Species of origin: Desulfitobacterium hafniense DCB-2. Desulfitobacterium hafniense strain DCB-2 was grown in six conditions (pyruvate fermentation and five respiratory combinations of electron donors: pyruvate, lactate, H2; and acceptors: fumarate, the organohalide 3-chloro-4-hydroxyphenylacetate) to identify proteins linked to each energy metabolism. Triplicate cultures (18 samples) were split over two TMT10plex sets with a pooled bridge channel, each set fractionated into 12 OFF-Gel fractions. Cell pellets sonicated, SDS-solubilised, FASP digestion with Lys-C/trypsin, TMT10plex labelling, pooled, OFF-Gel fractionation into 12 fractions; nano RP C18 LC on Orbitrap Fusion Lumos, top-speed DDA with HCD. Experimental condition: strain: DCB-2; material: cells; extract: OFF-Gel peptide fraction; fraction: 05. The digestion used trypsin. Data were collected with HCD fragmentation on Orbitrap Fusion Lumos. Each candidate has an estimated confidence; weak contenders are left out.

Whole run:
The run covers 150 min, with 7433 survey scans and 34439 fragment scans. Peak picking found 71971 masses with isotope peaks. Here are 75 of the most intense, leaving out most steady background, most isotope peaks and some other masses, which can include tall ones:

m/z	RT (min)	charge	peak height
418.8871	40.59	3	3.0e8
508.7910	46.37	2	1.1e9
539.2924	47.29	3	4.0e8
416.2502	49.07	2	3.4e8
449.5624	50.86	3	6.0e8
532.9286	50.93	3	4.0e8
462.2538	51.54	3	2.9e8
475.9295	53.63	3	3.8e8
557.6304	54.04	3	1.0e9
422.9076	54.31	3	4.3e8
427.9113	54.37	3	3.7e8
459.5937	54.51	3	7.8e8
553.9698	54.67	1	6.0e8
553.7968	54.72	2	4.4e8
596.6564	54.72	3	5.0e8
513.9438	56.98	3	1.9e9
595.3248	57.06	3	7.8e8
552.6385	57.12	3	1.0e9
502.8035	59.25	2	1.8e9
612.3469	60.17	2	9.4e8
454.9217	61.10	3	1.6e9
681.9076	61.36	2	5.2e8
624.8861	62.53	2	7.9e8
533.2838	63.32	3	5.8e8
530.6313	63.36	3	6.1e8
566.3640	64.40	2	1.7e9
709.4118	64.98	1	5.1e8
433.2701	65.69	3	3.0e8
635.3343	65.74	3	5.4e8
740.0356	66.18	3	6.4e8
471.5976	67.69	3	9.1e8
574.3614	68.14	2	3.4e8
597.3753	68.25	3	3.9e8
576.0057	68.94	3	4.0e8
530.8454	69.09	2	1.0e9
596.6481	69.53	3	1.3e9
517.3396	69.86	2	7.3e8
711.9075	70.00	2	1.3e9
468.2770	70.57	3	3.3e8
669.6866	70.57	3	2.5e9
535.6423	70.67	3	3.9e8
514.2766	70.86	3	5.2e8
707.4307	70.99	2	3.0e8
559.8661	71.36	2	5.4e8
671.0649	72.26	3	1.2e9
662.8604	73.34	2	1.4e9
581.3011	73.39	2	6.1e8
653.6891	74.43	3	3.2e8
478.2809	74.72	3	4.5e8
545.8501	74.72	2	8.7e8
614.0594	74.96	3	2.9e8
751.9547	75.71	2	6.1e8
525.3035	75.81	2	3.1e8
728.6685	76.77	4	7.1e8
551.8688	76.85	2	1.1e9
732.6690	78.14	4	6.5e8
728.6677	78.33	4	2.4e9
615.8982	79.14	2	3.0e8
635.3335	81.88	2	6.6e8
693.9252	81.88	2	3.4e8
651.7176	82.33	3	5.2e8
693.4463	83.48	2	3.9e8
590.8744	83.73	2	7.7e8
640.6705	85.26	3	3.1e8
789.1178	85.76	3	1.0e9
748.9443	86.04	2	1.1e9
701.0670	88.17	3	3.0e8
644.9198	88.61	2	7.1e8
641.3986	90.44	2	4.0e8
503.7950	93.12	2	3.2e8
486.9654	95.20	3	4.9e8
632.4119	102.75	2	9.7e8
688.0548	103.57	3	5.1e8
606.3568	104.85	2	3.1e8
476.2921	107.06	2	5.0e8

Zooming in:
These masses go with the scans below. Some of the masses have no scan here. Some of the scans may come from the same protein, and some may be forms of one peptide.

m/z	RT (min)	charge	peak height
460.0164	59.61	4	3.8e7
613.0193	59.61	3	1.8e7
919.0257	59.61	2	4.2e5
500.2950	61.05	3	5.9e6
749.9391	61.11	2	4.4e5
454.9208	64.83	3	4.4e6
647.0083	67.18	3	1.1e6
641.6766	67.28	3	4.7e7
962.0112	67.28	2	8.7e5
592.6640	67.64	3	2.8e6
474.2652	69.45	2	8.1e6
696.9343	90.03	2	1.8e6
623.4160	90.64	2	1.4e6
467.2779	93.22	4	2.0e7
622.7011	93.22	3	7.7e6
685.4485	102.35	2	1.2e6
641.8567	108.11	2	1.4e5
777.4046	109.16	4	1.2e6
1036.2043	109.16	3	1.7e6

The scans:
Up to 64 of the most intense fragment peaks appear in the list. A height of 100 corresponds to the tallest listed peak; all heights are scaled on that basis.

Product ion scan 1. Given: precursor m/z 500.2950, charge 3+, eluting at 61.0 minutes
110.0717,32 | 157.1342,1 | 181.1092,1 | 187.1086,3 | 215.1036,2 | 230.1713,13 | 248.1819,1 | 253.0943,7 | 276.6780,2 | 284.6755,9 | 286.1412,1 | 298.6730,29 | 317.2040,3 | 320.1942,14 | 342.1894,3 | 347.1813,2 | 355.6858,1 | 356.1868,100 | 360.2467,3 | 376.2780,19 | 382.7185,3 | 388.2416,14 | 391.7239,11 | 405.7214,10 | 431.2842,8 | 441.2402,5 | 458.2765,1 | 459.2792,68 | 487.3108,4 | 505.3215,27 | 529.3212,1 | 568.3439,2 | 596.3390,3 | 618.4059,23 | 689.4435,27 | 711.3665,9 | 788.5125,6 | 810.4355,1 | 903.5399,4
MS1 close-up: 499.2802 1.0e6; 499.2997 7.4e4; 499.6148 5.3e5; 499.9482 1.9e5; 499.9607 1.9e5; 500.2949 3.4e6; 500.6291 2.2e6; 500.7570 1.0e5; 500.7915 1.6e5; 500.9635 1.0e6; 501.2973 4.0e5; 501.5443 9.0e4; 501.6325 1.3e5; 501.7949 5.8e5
Call: (tmt)-SAAHDVALEK(tmt) - 0.99
Explained peaks:
| m/z | ion |
|---|---|
| 376.2780 | y1 |
| 505.3215 | y2 |
| 618.4059 | y3 |
| 689.4435 | y4 |
| 788.5125 | y5 |
| 903.5399 | y6 |
| 317.2040 | b1 |
| 388.2416 | b2 |
| 459.2792 | b3 |
| 596.3390 | b4 |
| 298.6730 | b4^2 |
| 711.3665 | b5 |
| 356.1868 | b5^2 |
| 810.4355 | b6 |
| 405.7214 | b6^2 |
| 441.2402 | b7^2 |
| 487.3108 | y2-H2O |
| 347.1813 | b5-H2O^2 |
| 360.2467 | a2 |
| 431.2842 | a3 |
| 568.3439 | a4 |
| 187.1086 | DV-CO internal |
| 215.1036 | DV internal |
| 253.0943 | HD internal |
| 286.1412 | DVA internal |
| 110.0717 | imm. H |
| 230.1713 | intact tag |

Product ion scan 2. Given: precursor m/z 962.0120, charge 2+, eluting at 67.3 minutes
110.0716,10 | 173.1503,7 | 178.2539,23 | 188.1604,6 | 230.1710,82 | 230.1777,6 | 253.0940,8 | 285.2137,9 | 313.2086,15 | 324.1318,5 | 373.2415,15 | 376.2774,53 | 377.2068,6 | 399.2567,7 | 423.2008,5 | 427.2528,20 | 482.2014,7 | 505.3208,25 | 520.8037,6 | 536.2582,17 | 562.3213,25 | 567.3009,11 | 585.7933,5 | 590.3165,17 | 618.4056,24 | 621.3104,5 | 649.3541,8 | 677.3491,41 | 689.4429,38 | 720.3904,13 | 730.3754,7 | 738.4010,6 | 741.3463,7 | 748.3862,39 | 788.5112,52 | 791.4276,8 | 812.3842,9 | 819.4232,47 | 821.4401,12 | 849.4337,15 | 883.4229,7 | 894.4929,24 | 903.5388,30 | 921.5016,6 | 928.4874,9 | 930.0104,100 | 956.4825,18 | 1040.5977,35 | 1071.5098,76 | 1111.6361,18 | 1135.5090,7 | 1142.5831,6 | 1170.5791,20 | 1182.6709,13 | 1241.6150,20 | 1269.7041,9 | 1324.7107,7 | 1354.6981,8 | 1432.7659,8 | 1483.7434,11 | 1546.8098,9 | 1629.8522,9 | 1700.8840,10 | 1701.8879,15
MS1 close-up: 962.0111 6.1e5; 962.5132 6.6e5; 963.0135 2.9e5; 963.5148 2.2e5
Relative to scan 1, the neutral mass is about 424.15 Da heavier. Recurring here: that scan's y1, y2, y3, y4, y5 and y6. Shifted by that mass: that scan's b1 to 741.3463 (b4 here), b2 to 812.3842 (b5 here), b3 to 883.4229 (b6 here), b5 to 1135.5090 (b8 here).
Call: (tmt)-M(ox)NYSAAHDVALEK(tmt) - 0.99
Explained peaks:
| m/z | ion |
|---|---|
| 376.2774 | y1 |
| 505.3208 | y2 |
| 618.4056 | y3 |
| 689.4429 | y4 |
| 788.5112 | y5 |
| 903.5388 | y6 |
| 1040.5977 | y7 |
| 520.8037 | y7^2 |
| 1111.6361 | y8 |
| 1182.6709 | y9 |
| 1269.7041 | y10 |
| 1432.7659 | y11 |
| 1546.8098 | y12 |
| 377.2068 | b1 |
| 741.3463 | b4 |
| 812.3842 | b5 |
| 883.4229 | b6 |
| 1135.5090 | b8 |
| 427.2528 | b2-CH4SO |
| 590.3165 | b3-CH4SO |
| 677.3491 | b4-CH4SO |
| 748.3862 | b5-CH4SO |
| 819.4232 | b6-CH4SO |
| 956.4825 | b7-CH4SO |
| 1071.5098 | b8-CH4SO |
| 1170.5791 | b9-CH4SO |
| 1241.6150 | b10-CH4SO |
| 1354.6981 | b11-CH4SO |
| 1483.7434 | b12-CH4SO |
| 930.0104 | precursor-CH4SO^2 |
| 324.1318 | AHD internal |
| 423.2008 | AHDV internal |
| 110.0716 | imm. H |
| 230.1710 | intact tag |

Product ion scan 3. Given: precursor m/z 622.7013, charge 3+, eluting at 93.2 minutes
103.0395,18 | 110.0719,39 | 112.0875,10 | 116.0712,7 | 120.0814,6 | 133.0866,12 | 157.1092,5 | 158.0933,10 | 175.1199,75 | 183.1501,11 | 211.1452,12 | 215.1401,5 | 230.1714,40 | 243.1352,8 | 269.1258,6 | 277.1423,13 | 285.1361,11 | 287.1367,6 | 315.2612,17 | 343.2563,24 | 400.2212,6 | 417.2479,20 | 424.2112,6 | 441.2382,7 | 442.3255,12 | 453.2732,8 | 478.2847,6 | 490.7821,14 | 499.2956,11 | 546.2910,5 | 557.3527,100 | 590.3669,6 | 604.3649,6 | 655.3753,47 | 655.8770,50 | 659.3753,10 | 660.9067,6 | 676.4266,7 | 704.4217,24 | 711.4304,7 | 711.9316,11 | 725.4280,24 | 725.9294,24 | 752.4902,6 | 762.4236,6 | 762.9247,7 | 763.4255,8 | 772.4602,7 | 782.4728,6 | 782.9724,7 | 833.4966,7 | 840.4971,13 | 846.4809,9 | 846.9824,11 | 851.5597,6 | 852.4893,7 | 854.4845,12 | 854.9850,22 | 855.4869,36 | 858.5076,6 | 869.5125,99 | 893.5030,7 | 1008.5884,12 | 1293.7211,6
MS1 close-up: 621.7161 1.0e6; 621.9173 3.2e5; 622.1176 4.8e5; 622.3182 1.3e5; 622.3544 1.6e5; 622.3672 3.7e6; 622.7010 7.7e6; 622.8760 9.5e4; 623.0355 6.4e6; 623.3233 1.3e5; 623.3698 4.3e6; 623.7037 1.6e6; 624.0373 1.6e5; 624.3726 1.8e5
Call: (tmt)-IVDFHRPLLELER - 0.99
Explained peaks:
| m/z | ion |
|---|---|
| 175.1199 | y1 |
| 417.2479 | y3 |
| 546.2910 | y4 |
| 659.3753 | y5 |
| 772.4602 | y6 |
| 869.5125 | y7 |
| 655.3753 | y10^2 |
| 762.4236 | y12^2 |
| 343.2563 | b1 |
| 442.3255 | b2 |
| 557.3527 | b3 |
| 704.4217 | b4 |
| 499.2956 | b6^2 |
| 604.3649 | b8^2 |
| 660.9067 | b9^2 |
| 725.4280 | b10^2 |
| 157.1092 | y1-H2O |
| 158.0933 | y1-NH3 |
| 287.1367 | y2-NH3 |
| 400.2212 | y3-NH3 |
| 852.4893 | y7-NH3 |
| 1008.5884 | y8-NH3 |
| 490.7821 | b6-NH3^2 |
| 315.2612 | a1 |
| 676.4266 | a4 |
| 183.1501 | PL-CO internal |
| 211.1452 | PL internal |
| 215.1401 | LE-CO internal |
| 243.1352 | LE internal |
| 285.1361 | FH internal |
| 441.2382 | FHR internal |
| 453.2732 | PLLE internal |
| 110.0719 | imm. H |
| 112.0875 | imm. R-NH3 |
| 120.0814 | imm. F |
| 230.1714 | intact tag |
| 655.8770 | y10^2 13C |
| 725.9294 | b10^2 13C |
| 762.9247 | y12^2 13C |
| 763.4255 | y12^2 13C2 |

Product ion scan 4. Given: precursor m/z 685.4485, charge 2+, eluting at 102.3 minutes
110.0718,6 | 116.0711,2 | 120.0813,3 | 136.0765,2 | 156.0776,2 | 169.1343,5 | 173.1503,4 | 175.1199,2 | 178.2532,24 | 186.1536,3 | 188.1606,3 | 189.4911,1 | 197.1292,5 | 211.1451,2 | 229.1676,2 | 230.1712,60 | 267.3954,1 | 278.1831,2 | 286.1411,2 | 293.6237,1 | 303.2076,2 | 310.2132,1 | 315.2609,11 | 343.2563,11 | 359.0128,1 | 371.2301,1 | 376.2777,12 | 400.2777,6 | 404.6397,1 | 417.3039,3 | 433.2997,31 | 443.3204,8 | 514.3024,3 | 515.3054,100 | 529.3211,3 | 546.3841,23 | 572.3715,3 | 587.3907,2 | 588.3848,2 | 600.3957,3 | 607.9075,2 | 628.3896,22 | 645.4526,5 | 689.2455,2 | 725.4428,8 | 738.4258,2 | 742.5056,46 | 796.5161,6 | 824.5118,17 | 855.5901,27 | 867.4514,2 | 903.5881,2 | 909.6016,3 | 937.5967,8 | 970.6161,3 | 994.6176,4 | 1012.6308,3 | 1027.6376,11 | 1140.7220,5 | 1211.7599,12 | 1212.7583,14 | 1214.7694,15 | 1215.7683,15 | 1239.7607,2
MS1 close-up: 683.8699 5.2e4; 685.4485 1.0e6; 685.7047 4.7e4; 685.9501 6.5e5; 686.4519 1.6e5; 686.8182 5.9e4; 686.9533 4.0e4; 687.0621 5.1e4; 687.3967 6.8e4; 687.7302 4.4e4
Call: (tmt)-LGDLPVIGK(tmt) - 0.99
Explained peaks:
| m/z | ion |
|---|---|
| 376.2777 | y1 |
| 433.2997 | y2 |
| 546.3841 | y3 |
| 645.4526 | y4 |
| 742.5056 | y5 |
| 855.5901 | y6 |
| 970.6161 | y7 |
| 1027.6376 | y8 |
| 343.2563 | b1 |
| 400.2777 | b2 |
| 515.3054 | b3 |
| 628.3896 | b4 |
| 725.4428 | b5 |
| 824.5118 | b6 |
| 937.5967 | b7 |
| 994.6176 | b8 |
| 315.2609 | a1 |
| 600.3957 | a4 |
| 796.5161 | a6 |
| 909.6016 | a7 |
| 169.1343 | PV-CO internal |
| 197.1292 | PV internal |
| 211.1451 | LP internal |
| 286.1411 | GDL internal |
| 310.2132 | LPV internal |
| 230.1712 | intact tag |

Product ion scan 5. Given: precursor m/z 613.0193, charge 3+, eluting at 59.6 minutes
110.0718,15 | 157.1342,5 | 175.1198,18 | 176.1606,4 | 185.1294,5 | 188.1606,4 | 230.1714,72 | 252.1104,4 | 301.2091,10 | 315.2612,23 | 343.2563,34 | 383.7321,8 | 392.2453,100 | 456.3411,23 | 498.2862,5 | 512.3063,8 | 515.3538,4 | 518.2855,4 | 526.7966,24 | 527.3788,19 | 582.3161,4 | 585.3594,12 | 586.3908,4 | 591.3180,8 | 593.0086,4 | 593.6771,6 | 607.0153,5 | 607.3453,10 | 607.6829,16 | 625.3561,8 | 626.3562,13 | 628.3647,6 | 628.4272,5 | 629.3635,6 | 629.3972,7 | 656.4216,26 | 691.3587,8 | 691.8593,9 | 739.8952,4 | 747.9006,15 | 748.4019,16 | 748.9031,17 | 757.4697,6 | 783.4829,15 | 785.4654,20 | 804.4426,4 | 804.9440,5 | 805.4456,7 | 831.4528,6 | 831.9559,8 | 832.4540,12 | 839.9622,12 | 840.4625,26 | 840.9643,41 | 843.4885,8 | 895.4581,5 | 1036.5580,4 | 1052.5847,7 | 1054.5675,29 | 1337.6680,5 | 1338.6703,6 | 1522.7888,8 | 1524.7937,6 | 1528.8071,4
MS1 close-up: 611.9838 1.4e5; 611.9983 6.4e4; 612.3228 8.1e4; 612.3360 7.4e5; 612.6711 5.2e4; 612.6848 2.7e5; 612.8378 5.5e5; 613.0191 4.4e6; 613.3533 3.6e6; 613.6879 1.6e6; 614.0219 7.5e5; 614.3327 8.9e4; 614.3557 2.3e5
Call: (tmt)-ILAEEGPDHNK(tmt)R - 0.99
Explained peaks:
| m/z | ion |
|---|---|
| 175.1198 | y1 |
| 783.4829 | y4 |
| 392.2453 | y4^2 |
| 498.2862 | y6^2 |
| 1052.5847 | y7 |
| 526.7966 | y7^2 |
| 591.3180 | y8^2 |
| 691.3587 | y10^2 |
| 747.9006 | y11^2 |
| 343.2563 | b1 |
| 456.3411 | b2 |
| 527.3788 | b3 |
| 656.4216 | b4 |
| 785.4654 | b5 |
| 1054.5675 | b8 |
| 515.3538 | y2-NH3 |
| 629.3972 | y3-NH3 |
| 383.7321 | y4-NH3^2 |
| 518.2855 | y7-NH3^2 |
| 582.3161 | y8-H2O^2 |
| 1036.5580 | b8-H2O |
| 315.2612 | a1 |
| 628.4272 | a4 |
| 757.4697 | a5 |
| 607.0153 | precursor-H2O^3 |
| 607.3453 | precursor-NH3^3 |
| 157.1342 | LA-CO internal |
| 185.1294 | LA internal |
| 252.1104 | HN internal |
| 110.0718 | imm. H |
| 230.1714 | intact tag |
| 607.6829 | precursor-NH3^3 13C |
| 691.8593 | y10^2 13C |
| 748.4019 | y11^2 13C |
| 748.9031 | y11^2 13C2 |

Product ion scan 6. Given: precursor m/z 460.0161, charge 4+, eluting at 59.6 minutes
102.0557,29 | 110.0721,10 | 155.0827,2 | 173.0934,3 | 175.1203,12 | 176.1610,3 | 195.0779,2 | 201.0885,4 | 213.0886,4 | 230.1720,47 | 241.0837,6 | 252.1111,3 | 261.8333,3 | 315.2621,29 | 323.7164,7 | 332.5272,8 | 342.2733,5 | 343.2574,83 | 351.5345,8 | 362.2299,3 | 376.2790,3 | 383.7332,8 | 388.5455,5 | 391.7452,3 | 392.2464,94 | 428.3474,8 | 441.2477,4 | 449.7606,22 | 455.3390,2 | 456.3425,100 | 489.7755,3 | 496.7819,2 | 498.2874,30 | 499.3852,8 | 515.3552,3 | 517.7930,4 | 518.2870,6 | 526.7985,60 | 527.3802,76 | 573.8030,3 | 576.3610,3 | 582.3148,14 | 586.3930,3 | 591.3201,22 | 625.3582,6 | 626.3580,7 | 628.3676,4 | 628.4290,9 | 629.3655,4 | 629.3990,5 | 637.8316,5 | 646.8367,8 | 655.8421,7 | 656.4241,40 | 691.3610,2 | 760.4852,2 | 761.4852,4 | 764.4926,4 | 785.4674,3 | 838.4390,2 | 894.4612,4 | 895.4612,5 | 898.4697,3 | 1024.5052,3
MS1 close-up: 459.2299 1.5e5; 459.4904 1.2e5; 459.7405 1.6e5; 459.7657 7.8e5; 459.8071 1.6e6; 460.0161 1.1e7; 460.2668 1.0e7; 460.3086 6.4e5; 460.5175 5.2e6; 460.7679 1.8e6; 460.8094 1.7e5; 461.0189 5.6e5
Same neutral mass as scan 5, in a different charge state and at about the same time. The peaks in common include that scan's b4, b5, y1, y4^2, y6^2, y7^2, y8^2 and y10^2.
Call: (tmt)-ILAEEGPDHNK(tmt)R - 0.99
Explained peaks:
| m/z | ion |
|---|---|
| 175.1203 | y1 |
| 323.7164 | y3^2 |
| 392.2464 | y4^2 |
| 261.8333 | y4^3 |
| 449.7606 | y5^2 |
| 498.2874 | y6^2 |
| 332.5272 | y6^3 |
| 526.7985 | y7^2 |
| 351.5345 | y7^3 |
| 591.3201 | y8^2 |
| 655.8421 | y9^2 |
| 691.3610 | y10^2 |
| 343.2574 | b1 |
| 456.3425 | b2 |
| 527.3802 | b3 |
| 656.4241 | b4 |
| 785.4674 | b5 |
| 515.3552 | y2-NH3 |
| 629.3990 | y3-NH3 |
| 383.7332 | y4-NH3^2 |
| 441.2477 | y5-NH3^2 |
| 489.7755 | y6-NH3^2 |
| 517.7930 | y7-H2O^2 |
| 518.2870 | y7-NH3^2 |
| 582.3148 | y8-H2O^2 |
| 646.8367 | y9-H2O^2 |
| 315.2621 | a1 |
| 428.3474 | a2 |
| 499.3852 | a3 |
| 628.4290 | a4 |
| 155.0827 | GP internal |
| 173.0934 | AE-CO internal |
| 201.0885 | AE internal |
| 213.0886 | PD internal |
| 252.1111 | HN internal |
| 102.0557 | imm. E |
| 110.0721 | imm. H |
| 230.1720 | intact tag |

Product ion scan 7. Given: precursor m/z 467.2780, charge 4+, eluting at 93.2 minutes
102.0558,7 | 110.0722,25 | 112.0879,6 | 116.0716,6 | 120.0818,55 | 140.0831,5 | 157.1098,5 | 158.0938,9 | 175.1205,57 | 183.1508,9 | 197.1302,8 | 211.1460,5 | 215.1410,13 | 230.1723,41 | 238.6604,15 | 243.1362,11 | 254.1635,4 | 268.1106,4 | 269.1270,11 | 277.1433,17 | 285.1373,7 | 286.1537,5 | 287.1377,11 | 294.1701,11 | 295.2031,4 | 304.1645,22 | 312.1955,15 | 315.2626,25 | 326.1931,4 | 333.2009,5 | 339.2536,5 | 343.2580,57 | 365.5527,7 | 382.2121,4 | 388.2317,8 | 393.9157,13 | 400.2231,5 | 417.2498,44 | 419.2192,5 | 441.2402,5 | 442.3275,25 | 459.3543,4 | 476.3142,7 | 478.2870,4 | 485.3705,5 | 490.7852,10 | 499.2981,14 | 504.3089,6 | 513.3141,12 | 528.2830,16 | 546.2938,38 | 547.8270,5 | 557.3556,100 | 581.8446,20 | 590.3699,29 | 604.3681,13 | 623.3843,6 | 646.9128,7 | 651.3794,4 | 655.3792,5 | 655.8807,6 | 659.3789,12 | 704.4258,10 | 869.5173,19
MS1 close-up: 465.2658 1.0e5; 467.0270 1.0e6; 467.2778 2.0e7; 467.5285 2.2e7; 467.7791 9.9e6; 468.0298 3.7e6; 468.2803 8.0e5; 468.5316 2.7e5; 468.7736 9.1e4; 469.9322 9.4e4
The same neutral mass as scan 3, in a different charge state and at about the same time. The peaks in common include scan 3's b6^2, b8^2, y1, y3, y4, y5, y7 and y10^2.
Call: (tmt)-IVDFHRPLLELER - 0.99
Explained peaks:
| m/z | ion |
|---|---|
| 175.1205 | y1 |
| 304.1645 | y2 |
| 417.2498 | y3 |
| 546.2938 | y4 |
| 659.3789 | y5 |
| 869.5173 | y7 |
| 513.3141 | y8^2 |
| 581.8446 | y9^2 |
| 388.2317 | y9^3 |
| 655.3792 | y10^2 |
| 343.2580 | b1 |
| 442.3275 | b2 |
| 557.3556 | b3 |
| 704.4258 | b4 |
| 499.2981 | b6^2 |
| 333.2009 | b6^3 |
| 547.8270 | b7^2 |
| 365.5527 | b7^3 |
| 604.3681 | b8^2 |
| 157.1098 | y1-H2O |
| 158.0938 | y1-NH3 |
| 286.1537 | y2-H2O |
| 287.1377 | y2-NH3 |
| 400.2231 | y3-NH3 |
| 528.2830 | y4-H2O |
| 504.3089 | y8-H2O^2 |
| 490.7852 | b6-NH3^2 |
| 315.2626 | a1 |
| 183.1508 | PL-CO internal |
| 211.1460 | PL internal |
| 215.1410 | LE-CO internal |
| 243.1362 | LE internal |
| 254.1635 | RP internal |
| 285.1373 | FH internal |
| 294.1701 | HR internal |
| 441.2402 | FHR internal |
| 102.0558 | imm. E |
| 110.0722 | imm. H |
| 112.0879 | imm. R-NH3 |
| 120.0818 | imm. F |
| 230.1723 | intact tag |
| 655.8807 | y10^2 13C |

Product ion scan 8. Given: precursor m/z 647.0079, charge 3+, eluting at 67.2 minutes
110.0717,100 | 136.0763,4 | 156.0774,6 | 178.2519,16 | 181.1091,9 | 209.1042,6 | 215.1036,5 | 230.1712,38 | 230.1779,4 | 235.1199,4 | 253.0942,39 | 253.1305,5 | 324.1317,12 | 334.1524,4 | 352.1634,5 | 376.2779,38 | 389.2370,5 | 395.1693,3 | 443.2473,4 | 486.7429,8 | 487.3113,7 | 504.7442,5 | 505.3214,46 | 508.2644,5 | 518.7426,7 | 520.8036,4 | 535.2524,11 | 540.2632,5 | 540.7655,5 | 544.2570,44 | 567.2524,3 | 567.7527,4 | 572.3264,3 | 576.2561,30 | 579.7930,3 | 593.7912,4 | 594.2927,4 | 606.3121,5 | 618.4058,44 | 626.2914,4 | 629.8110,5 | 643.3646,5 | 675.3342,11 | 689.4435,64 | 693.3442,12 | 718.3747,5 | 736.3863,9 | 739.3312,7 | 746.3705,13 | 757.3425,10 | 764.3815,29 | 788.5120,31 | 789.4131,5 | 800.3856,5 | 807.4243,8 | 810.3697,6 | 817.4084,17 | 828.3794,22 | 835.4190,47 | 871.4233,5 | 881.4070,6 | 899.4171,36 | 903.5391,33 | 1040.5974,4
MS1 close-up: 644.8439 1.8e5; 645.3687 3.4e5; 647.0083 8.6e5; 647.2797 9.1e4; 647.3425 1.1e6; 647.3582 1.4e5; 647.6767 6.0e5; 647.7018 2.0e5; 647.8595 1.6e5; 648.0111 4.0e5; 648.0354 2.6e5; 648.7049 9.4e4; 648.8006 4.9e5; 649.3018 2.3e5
Against scan 2, the neutral mass is about 15.99 Da heavier. Shared peaks include scan 2's y1, y2, y3, y4, y5, y6, y7 and y7^2. Moved by the same mass: scan 2's b4 to 757.3425, b5 to 828.3794, b6 to 899.4171.
Call: (tmt)-M(diox)NYSAAHDVALEK(tmt) - 0.90
Explained peaks:
| m/z | ion |
|---|---|
| 376.2779 | y1 |
| 505.3214 | y2 |
| 618.4058 | y3 |
| 689.4435 | y4 |
| 788.5120 | y5 |
| 903.5391 | y6 |
| 1040.5974 | y7 |
| 520.8036 | y7^2 |
| 757.3425 | b4 |
| 828.3794 | b5 |
| 899.4171 | b6 |
| 518.7426 | b7^2 |
| 576.2561 | b8^2 |
| 487.3113 | y2-H2O |
| 739.3312 | b4-H2O |
| 810.3697 | b5-H2O |
| 881.4070 | b6-H2O |
| 567.2524 | b8-H2O^2 |
| 800.3856 | a5 |
| 871.4233 | a6 |
| 181.1091 | AH-CO internal |
| 209.1042 | AH internal |
| 215.1036 | DV internal |
| 253.0942 | HD internal |
| 324.1317 | AHD internal |
| 352.1634 | HDV internal |
| 395.1693 | AAHD internal |
| 110.0717 | imm. H |
| 136.0763 | imm. Y |
| 230.1712 | intact tag |
| 567.7527 | b8-H2O^2 13C |

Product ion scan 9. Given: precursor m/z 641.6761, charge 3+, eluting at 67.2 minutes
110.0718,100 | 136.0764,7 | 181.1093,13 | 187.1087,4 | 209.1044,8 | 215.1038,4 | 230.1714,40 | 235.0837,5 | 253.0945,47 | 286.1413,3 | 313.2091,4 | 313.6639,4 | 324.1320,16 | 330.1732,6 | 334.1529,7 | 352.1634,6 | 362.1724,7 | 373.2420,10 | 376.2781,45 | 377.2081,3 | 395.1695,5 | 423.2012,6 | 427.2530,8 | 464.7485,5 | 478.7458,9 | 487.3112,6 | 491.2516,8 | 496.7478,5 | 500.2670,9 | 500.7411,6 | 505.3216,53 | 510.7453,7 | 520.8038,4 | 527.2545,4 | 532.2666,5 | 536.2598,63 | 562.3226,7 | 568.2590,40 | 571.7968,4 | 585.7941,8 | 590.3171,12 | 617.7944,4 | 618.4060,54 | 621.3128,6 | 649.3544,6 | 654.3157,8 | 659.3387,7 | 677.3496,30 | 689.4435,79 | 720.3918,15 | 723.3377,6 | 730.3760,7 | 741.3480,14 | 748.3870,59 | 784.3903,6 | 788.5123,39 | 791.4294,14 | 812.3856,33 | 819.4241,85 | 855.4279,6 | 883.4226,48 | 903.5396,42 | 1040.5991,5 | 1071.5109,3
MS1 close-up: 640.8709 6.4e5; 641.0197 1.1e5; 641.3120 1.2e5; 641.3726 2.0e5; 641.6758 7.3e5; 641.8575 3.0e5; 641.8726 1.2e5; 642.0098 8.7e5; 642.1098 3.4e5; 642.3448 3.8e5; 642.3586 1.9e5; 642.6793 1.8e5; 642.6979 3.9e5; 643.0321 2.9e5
Same neutral mass as scan 2, at another charge and at about the same time. Recurring here: that scan's y1, y2, y3, y4, y5, y6, y7 and y7^2.
Call: (tmt)-M(ox)NYSAAHDVALEK(tmt) - 0.99
Explained peaks:
| m/z | ion |
|---|---|
| 376.2781 | y1 |
| 505.3216 | y2 |
| 618.4060 | y3 |
| 689.4435 | y4 |
| 788.5123 | y5 |
| 903.5396 | y6 |
| 1040.5991 | y7 |
| 520.8038 | y7^2 |
| 377.2081 | b1 |
| 491.2516 | b2 |
| 654.3157 | b3 |
| 741.3480 | b4 |
| 812.3856 | b5 |
| 883.4226 | b6 |
| 510.7453 | b7^2 |
| 568.2590 | b8^2 |
| 617.7944 | b9^2 |
| 487.3112 | y2-H2O |
| 427.2530 | b2-CH4SO |
| 590.3171 | b3-CH4SO |
| 677.3496 | b4-CH4SO |
| 723.3377 | b4-H2O |
| 748.3870 | b5-CH4SO |
| 819.4241 | b6-CH4SO |
| 1071.5109 | b8-CH4SO |
| 784.3903 | a5 |
| 855.4279 | a6 |
| 181.1093 | AH-CO internal |
| 187.1087 | DV-CO internal |
| 209.1044 | AH internal |
| 215.1038 | DV internal |
| 253.0945 | HD internal |
| 286.1413 | DVA internal |
| 324.1320 | AHD internal |
| 352.1634 | HDV internal |
| 395.1695 | AAHD internal |
| 423.2012 | AHDV internal |
| 110.0718 | imm. H |
| 136.0764 | imm. Y |
| 230.1714 | intact tag |

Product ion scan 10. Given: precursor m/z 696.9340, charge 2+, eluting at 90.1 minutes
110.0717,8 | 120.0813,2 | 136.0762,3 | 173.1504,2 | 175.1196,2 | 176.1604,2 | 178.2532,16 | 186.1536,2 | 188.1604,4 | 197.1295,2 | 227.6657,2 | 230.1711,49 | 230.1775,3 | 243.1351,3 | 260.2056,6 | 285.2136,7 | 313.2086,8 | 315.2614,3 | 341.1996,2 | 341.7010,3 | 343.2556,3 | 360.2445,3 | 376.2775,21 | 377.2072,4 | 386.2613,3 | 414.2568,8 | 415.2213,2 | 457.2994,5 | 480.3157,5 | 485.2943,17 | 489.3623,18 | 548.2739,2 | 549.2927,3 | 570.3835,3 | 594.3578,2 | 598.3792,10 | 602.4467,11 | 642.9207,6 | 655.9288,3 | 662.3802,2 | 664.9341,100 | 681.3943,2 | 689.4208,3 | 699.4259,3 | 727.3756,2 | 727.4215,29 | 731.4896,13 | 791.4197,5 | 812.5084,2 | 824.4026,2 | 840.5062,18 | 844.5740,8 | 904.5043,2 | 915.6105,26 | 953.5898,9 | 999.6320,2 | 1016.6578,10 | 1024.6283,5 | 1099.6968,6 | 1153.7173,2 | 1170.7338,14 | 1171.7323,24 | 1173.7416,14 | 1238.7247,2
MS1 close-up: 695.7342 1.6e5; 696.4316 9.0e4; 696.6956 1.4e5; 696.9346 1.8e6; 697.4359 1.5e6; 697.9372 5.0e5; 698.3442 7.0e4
Call: (tmt)-M(ox)TAIEILK(tmt) - 0.99
Explained peaks:
| m/z | ion |
|---|---|
| 376.2775 | y1 |
| 489.3623 | y2 |
| 602.4467 | y3 |
| 731.4896 | y4 |
| 844.5740 | y5 |
| 915.6105 | y6 |
| 1016.6578 | y7 |
| 377.2072 | b1 |
| 549.2927 | b3 |
| 662.3802 | b4 |
| 791.4197 | b5 |
| 904.5043 | b6 |
| 999.6320 | y7-NH3 |
| 414.2568 | b2-CH4SO |
| 485.2943 | b3-CH4SO |
| 598.3792 | b4-CH4SO |
| 727.4215 | b5-CH4SO |
| 840.5062 | b6-CH4SO |
| 953.5898 | b7-CH4SO |
| 664.9341 | precursor-CH4SO^2 |
| 415.2213 | TAIE internal |
| 230.1711 | intact tag |

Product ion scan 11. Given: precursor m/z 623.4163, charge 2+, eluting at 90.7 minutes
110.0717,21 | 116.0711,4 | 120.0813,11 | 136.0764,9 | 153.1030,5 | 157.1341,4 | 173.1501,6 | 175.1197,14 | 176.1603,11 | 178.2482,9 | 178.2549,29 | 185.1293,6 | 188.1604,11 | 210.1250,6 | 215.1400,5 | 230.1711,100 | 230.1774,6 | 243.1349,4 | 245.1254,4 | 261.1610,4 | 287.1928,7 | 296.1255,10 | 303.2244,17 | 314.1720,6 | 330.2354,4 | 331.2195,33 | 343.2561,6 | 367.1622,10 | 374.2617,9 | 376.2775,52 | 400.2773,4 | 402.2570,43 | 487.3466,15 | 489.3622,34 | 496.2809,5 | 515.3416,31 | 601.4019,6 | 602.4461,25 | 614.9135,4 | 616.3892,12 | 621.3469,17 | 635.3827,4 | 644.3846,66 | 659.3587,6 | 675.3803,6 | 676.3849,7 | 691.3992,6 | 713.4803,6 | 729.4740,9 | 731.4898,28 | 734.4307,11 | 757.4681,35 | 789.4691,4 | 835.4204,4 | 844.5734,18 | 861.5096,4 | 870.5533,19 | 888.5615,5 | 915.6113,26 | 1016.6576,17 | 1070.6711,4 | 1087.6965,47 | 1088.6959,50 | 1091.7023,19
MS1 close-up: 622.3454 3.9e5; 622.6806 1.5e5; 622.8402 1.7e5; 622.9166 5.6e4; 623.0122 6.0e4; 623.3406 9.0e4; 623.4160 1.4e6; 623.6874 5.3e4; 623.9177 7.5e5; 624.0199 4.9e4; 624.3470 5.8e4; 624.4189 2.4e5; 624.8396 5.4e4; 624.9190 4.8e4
Compared with scan 10, the neutral mass is about 147.04 Da lighter. Recurring here: that scan's y1, y2, y3, y4, y5 and y6. Shifted by that mass: that scan's b3 to 402.2570 (b2 here), b4 to 515.3416 (b3 here), b5 to 644.3846 (b4 here), b6 to 757.4681 (b5 here).
Call: (tmt)-TAIEILK(tmt) - 0.99
Explained peaks:
| m/z | ion |
|---|---|
| 376.2775 | y1 |
| 489.3622 | y2 |
| 602.4461 | y3 |
| 731.4898 | y4 |
| 844.5734 | y5 |
| 915.6113 | y6 |
| 331.2195 | b1 |
| 402.2570 | b2 |
| 515.3416 | b3 |
| 644.3846 | b4 |
| 757.4681 | b5 |
| 870.5533 | b6 |
| 713.4803 | y4-H2O |
| 303.2244 | a1 |
| 374.2617 | a2 |
| 487.3466 | a3 |
| 616.3892 | a4 |
| 729.4740 | a5 |
| 157.1341 | AI-CO internal |
| 185.1293 | AI internal |
| 215.1400 | IE-CO internal |
| 243.1349 | IE internal |
| 314.1720 | AIE internal |
| 230.1711 | intact tag |

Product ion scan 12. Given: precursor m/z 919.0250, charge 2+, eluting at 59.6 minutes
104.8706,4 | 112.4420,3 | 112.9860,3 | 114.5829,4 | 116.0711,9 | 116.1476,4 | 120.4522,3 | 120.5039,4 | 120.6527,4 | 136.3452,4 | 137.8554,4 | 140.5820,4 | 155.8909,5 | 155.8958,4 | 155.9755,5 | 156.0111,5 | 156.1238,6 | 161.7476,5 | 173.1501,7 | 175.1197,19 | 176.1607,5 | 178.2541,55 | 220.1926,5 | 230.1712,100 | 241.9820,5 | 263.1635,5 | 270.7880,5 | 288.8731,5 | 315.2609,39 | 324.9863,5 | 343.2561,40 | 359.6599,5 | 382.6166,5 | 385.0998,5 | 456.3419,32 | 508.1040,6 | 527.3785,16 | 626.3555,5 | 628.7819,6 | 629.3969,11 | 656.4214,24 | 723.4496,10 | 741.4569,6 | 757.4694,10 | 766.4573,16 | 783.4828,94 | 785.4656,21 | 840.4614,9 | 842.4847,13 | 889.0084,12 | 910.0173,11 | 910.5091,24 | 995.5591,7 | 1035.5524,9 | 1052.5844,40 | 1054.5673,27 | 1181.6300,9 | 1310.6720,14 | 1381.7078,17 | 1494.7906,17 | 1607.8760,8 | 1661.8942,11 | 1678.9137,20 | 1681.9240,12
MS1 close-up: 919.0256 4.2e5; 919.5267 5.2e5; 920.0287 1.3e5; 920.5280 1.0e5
Same neutral mass as scan 6, at another charge and at about the same time. The peaks in common include scan 6's b1, b2, b3, b4, b5 and y1.
Call: (tmt)-ILAEEGPDHNK(tmt)R - 0.99
Explained peaks:
| m/z | ion |
|---|---|
| 175.1197 | y1 |
| 783.4828 | y4 |
| 995.5591 | y6 |
| 1052.5844 | y7 |
| 1181.6300 | y8 |
| 1310.6720 | y9 |
| 1381.7078 | y10 |
| 1494.7906 | y11 |
| 343.2561 | b1 |
| 456.3419 | b2 |
| 527.3785 | b3 |
| 656.4214 | b4 |
| 785.4656 | b5 |
| 842.4847 | b6 |
| 1054.5673 | b8 |
| 629.3969 | y3-NH3 |
| 766.4573 | y4-NH3 |
| 1035.5524 | y7-NH3 |
| 315.2609 | a1 |
| 757.4694 | a5 |
| 910.0173 | precursor-H2O^2 |
| 910.5091 | precursor-NH3^2 |
| 230.1712 | intact tag |

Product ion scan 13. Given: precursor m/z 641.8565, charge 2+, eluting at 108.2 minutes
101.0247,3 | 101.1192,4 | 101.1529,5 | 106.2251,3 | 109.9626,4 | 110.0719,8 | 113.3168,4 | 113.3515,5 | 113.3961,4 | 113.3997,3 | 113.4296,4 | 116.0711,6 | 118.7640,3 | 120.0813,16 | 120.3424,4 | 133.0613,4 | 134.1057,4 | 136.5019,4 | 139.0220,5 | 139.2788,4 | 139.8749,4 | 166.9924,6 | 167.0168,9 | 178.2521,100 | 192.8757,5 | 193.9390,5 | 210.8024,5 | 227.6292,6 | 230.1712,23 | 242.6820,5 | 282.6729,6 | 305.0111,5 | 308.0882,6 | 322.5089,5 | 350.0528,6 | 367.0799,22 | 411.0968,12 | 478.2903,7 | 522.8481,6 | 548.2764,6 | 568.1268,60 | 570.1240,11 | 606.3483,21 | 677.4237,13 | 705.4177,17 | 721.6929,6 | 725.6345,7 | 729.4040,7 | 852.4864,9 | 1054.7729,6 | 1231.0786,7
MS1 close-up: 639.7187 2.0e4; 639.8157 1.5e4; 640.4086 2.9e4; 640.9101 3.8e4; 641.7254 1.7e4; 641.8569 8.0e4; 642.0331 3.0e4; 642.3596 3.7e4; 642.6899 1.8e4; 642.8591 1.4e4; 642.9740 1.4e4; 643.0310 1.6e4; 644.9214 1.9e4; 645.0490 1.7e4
Call: (tmt)-FTAGVFLQGN - 0.75
Explained peaks:
| m/z | ion |
|---|---|
| 133.0613 | y1 |
| 478.2903 | b2 |
| 606.3483 | b4 |
| 705.4177 | b5 |
| 852.4864 | b6 |
| 677.4237 | a5 |
| 120.0813 | imm. F |
| 230.1712 | intact tag |

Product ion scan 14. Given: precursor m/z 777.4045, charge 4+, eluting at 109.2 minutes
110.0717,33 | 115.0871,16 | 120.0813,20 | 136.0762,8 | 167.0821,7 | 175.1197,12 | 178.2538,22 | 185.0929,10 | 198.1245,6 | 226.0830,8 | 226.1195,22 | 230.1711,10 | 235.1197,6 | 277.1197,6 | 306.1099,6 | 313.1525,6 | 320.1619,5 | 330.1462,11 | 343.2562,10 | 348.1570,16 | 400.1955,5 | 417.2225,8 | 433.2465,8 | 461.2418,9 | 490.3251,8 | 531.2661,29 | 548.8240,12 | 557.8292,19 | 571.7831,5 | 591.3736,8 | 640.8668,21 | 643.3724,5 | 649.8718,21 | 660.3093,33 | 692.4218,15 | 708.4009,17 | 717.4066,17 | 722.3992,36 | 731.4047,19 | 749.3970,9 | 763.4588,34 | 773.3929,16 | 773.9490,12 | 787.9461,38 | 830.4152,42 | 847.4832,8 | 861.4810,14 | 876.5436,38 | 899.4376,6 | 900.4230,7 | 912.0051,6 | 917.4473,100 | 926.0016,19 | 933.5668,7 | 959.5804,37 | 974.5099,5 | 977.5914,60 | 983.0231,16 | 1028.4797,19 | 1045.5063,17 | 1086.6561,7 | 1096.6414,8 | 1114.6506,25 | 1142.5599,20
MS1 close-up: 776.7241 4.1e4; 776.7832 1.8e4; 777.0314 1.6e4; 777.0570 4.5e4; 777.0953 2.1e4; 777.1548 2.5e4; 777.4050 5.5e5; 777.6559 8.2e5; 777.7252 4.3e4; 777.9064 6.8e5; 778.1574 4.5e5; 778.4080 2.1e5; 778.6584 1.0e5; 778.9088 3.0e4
Call: (tmt)-LFTTALTHPSYLFENPQSGLENNQR - 0.99
Explained peaks:
| m/z | ion |
|---|---|
| 175.1197 | y1 |
| 417.2225 | y3 |
| 531.2661 | y4 |
| 660.3093 | y5 |
| 773.3929 | y6 |
| 830.4152 | y7 |
| 917.4473 | y8 |
| 1045.5063 | y9 |
| 1142.5599 | y10 |
| 571.7831 | y10^2 |
| 343.2562 | b1 |
| 490.3251 | b2 |
| 591.3736 | b3 |
| 692.4218 | b4 |
| 763.4588 | b5 |
| 876.5436 | b6 |
| 977.5914 | b7 |
| 1114.6506 | b8 |
| 557.8292 | b8^2 |
| 649.8718 | b10^2 |
| 731.4047 | b11^2 |
| 787.9461 | b12^2 |
| 861.4810 | b13^2 |
| 926.0016 | b14^2 |
| 983.0231 | b15^2 |
| 400.1955 | y3-NH3 |
| 899.4376 | y8-H2O |
| 900.4230 | y8-NH3 |
| 1028.4797 | y9-NH3 |
| 959.5804 | b7-H2O |
| 1096.6414 | b8-H2O |
| 548.8240 | b8-H2O^2 |
| 640.8668 | b10-H2O^2 |
| 722.3992 | b11-H2O^2 |
| 974.5099 | b15-NH3^2 |
| 1086.6561 | a8 |
| 167.0821 | PS-H2O internal |
| 185.0929 | PS internal |
| 198.1245 | PQ-CO internal |
| 226.1195 | PQ internal |
| 235.1197 | HP internal |
| 277.1197 | FE internal |
| 313.1525 | PQS internal |
| 330.1462 | PSY-H2O internal |
| 348.1570 | PSY internal |
| 461.2418 | PSYL internal |
| 110.0717 | imm. H |
| 120.0813 | imm. F |
| 136.0762 | imm. Y |
| 230.1711 | intact tag |

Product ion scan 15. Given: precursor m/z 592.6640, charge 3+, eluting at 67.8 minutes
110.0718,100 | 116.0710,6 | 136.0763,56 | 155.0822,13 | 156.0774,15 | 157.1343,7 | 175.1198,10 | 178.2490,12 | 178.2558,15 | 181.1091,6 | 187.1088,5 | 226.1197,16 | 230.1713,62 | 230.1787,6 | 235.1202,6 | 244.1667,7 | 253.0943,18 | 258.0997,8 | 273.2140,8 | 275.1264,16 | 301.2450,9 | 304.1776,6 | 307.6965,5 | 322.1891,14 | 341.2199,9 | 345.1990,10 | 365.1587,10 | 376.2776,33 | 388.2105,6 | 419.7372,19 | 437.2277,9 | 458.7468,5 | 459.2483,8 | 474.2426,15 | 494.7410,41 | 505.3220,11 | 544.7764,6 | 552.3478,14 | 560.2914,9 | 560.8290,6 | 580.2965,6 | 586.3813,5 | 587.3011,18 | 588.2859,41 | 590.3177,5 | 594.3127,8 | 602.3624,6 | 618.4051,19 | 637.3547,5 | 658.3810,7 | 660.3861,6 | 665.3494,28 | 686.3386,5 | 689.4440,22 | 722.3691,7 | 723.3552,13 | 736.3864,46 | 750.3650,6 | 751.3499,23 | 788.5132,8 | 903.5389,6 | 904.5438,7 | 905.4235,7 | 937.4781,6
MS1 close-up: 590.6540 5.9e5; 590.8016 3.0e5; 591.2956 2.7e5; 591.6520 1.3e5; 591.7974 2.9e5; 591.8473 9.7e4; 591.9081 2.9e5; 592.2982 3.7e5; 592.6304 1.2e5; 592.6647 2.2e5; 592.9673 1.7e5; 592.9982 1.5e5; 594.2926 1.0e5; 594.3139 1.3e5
Compared with scan 1, this peptide measures about 277.11 Da heavier. The peaks in common include that scan's y1, y2, y3, y4, y5 and y6. Shifted by that mass, divided by the ion's charge: scan 1's b1 to 594.3127 (b3 here), b2 to 665.3494 (b4 here), b3 to 736.3864 (b5 here), b4^2 to 437.2277 (b6^2 here), b5^2 to 494.7410 (b7^2 here).
Call: (tmt)-NYSAAHDVALEK(tmt) - 0.99
Explained peaks:
| m/z | ion |
|---|---|
| 376.2776 | y1 |
| 505.3220 | y2 |
| 618.4051 | y3 |
| 689.4440 | y4 |
| 788.5132 | y5 |
| 903.5389 | y6 |
| 594.3127 | b3 |
| 665.3494 | b4 |
| 736.3864 | b5 |
| 437.2277 | b6^2 |
| 494.7410 | b7^2 |
| 637.3547 | a4 |
| 253.0943 | HD internal |
| 110.0718 | imm. H |
| 136.0763 | imm. Y |
| 230.1713 | intact tag |
| 904.5438 | y6 13C |

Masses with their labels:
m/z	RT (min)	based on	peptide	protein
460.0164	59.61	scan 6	(tmt)-ILAEEGPDHNK(tmt)R	rnc
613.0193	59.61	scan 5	(tmt)-ILAEEGPDHNK(tmt)R	rnc
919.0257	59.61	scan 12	(tmt)-ILAEEGPDHNK(tmt)R	rnc
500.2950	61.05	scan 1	(tmt)-SAAHDVALEK(tmt)	DUF3786 domain-containing protein (B8FRH7)
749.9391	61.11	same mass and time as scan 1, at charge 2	(tmt)-SAAHDVALEK(tmt)	DUF3786 domain-containing protein (B8FRH7)
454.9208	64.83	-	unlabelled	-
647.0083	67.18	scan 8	(tmt)-M(diox)NYSAAHDVALEK(tmt)	DUF3786 domain-containing protein (B8FRH7)
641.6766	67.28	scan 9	(tmt)-M(ox)NYSAAHDVALEK(tmt)	DUF3786 domain-containing protein (B8FRH7)
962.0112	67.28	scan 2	(tmt)-M(ox)NYSAAHDVALEK(tmt)	DUF3786 domain-containing protein (B8FRH7)
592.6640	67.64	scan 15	(tmt)-NYSAAHDVALEK(tmt)	DUF3786 domain-containing protein (B8FRH7)
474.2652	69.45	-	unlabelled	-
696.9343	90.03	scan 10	(tmt)-M(ox)TAIEILK(tmt)	Ferric uptake regulator, Fur family (B8FT71)
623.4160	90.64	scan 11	(tmt)-TAIEILK(tmt)	Ferric uptake regulator, Fur family (B8FT71)
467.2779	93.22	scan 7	(tmt)-IVDFHRPLLELER	Ferric uptake regulator, Fur family (B8FT71)
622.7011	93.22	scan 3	(tmt)-IVDFHRPLLELER	Ferric uptake regulator, Fur family (B8FT71)
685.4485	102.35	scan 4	(tmt)-LGDLPVIGK(tmt)	Inner-membrane translocator (B8FSS6)
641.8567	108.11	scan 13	(tmt)-FTAGVFLQGN (uncertain)	rnc, if the peptide is right
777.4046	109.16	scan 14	(tmt)-LFTTALTHPSYLFENPQSGLENNQR	rnc
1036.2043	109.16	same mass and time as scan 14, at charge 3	(tmt)-LFTTALTHPSYLFENPQSGLENNQR	rnc

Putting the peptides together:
- Scans 1, 2, 8, 9 and 15: 3 peptides of DUF3786 domain-containing protein (Dhaf_3721, B8FRH7). These scans cover residues 1-13 of its 200 residues.
- Scans 3, 7, 10 and 11: 3 peptides of Ferric uptake regulator, Fur family (Dhaf_4078, B8FT71). These scans cover residues 1-8 and 99-111 of its 144 residues.
- Scans 5, 6, 12 and 14: 2 peptides of Ribonuclease 3 (rnc, B8FRR9). These scans cover residues 51-75 and 210-221 of its 262 residues. Scan 13 may belong here too.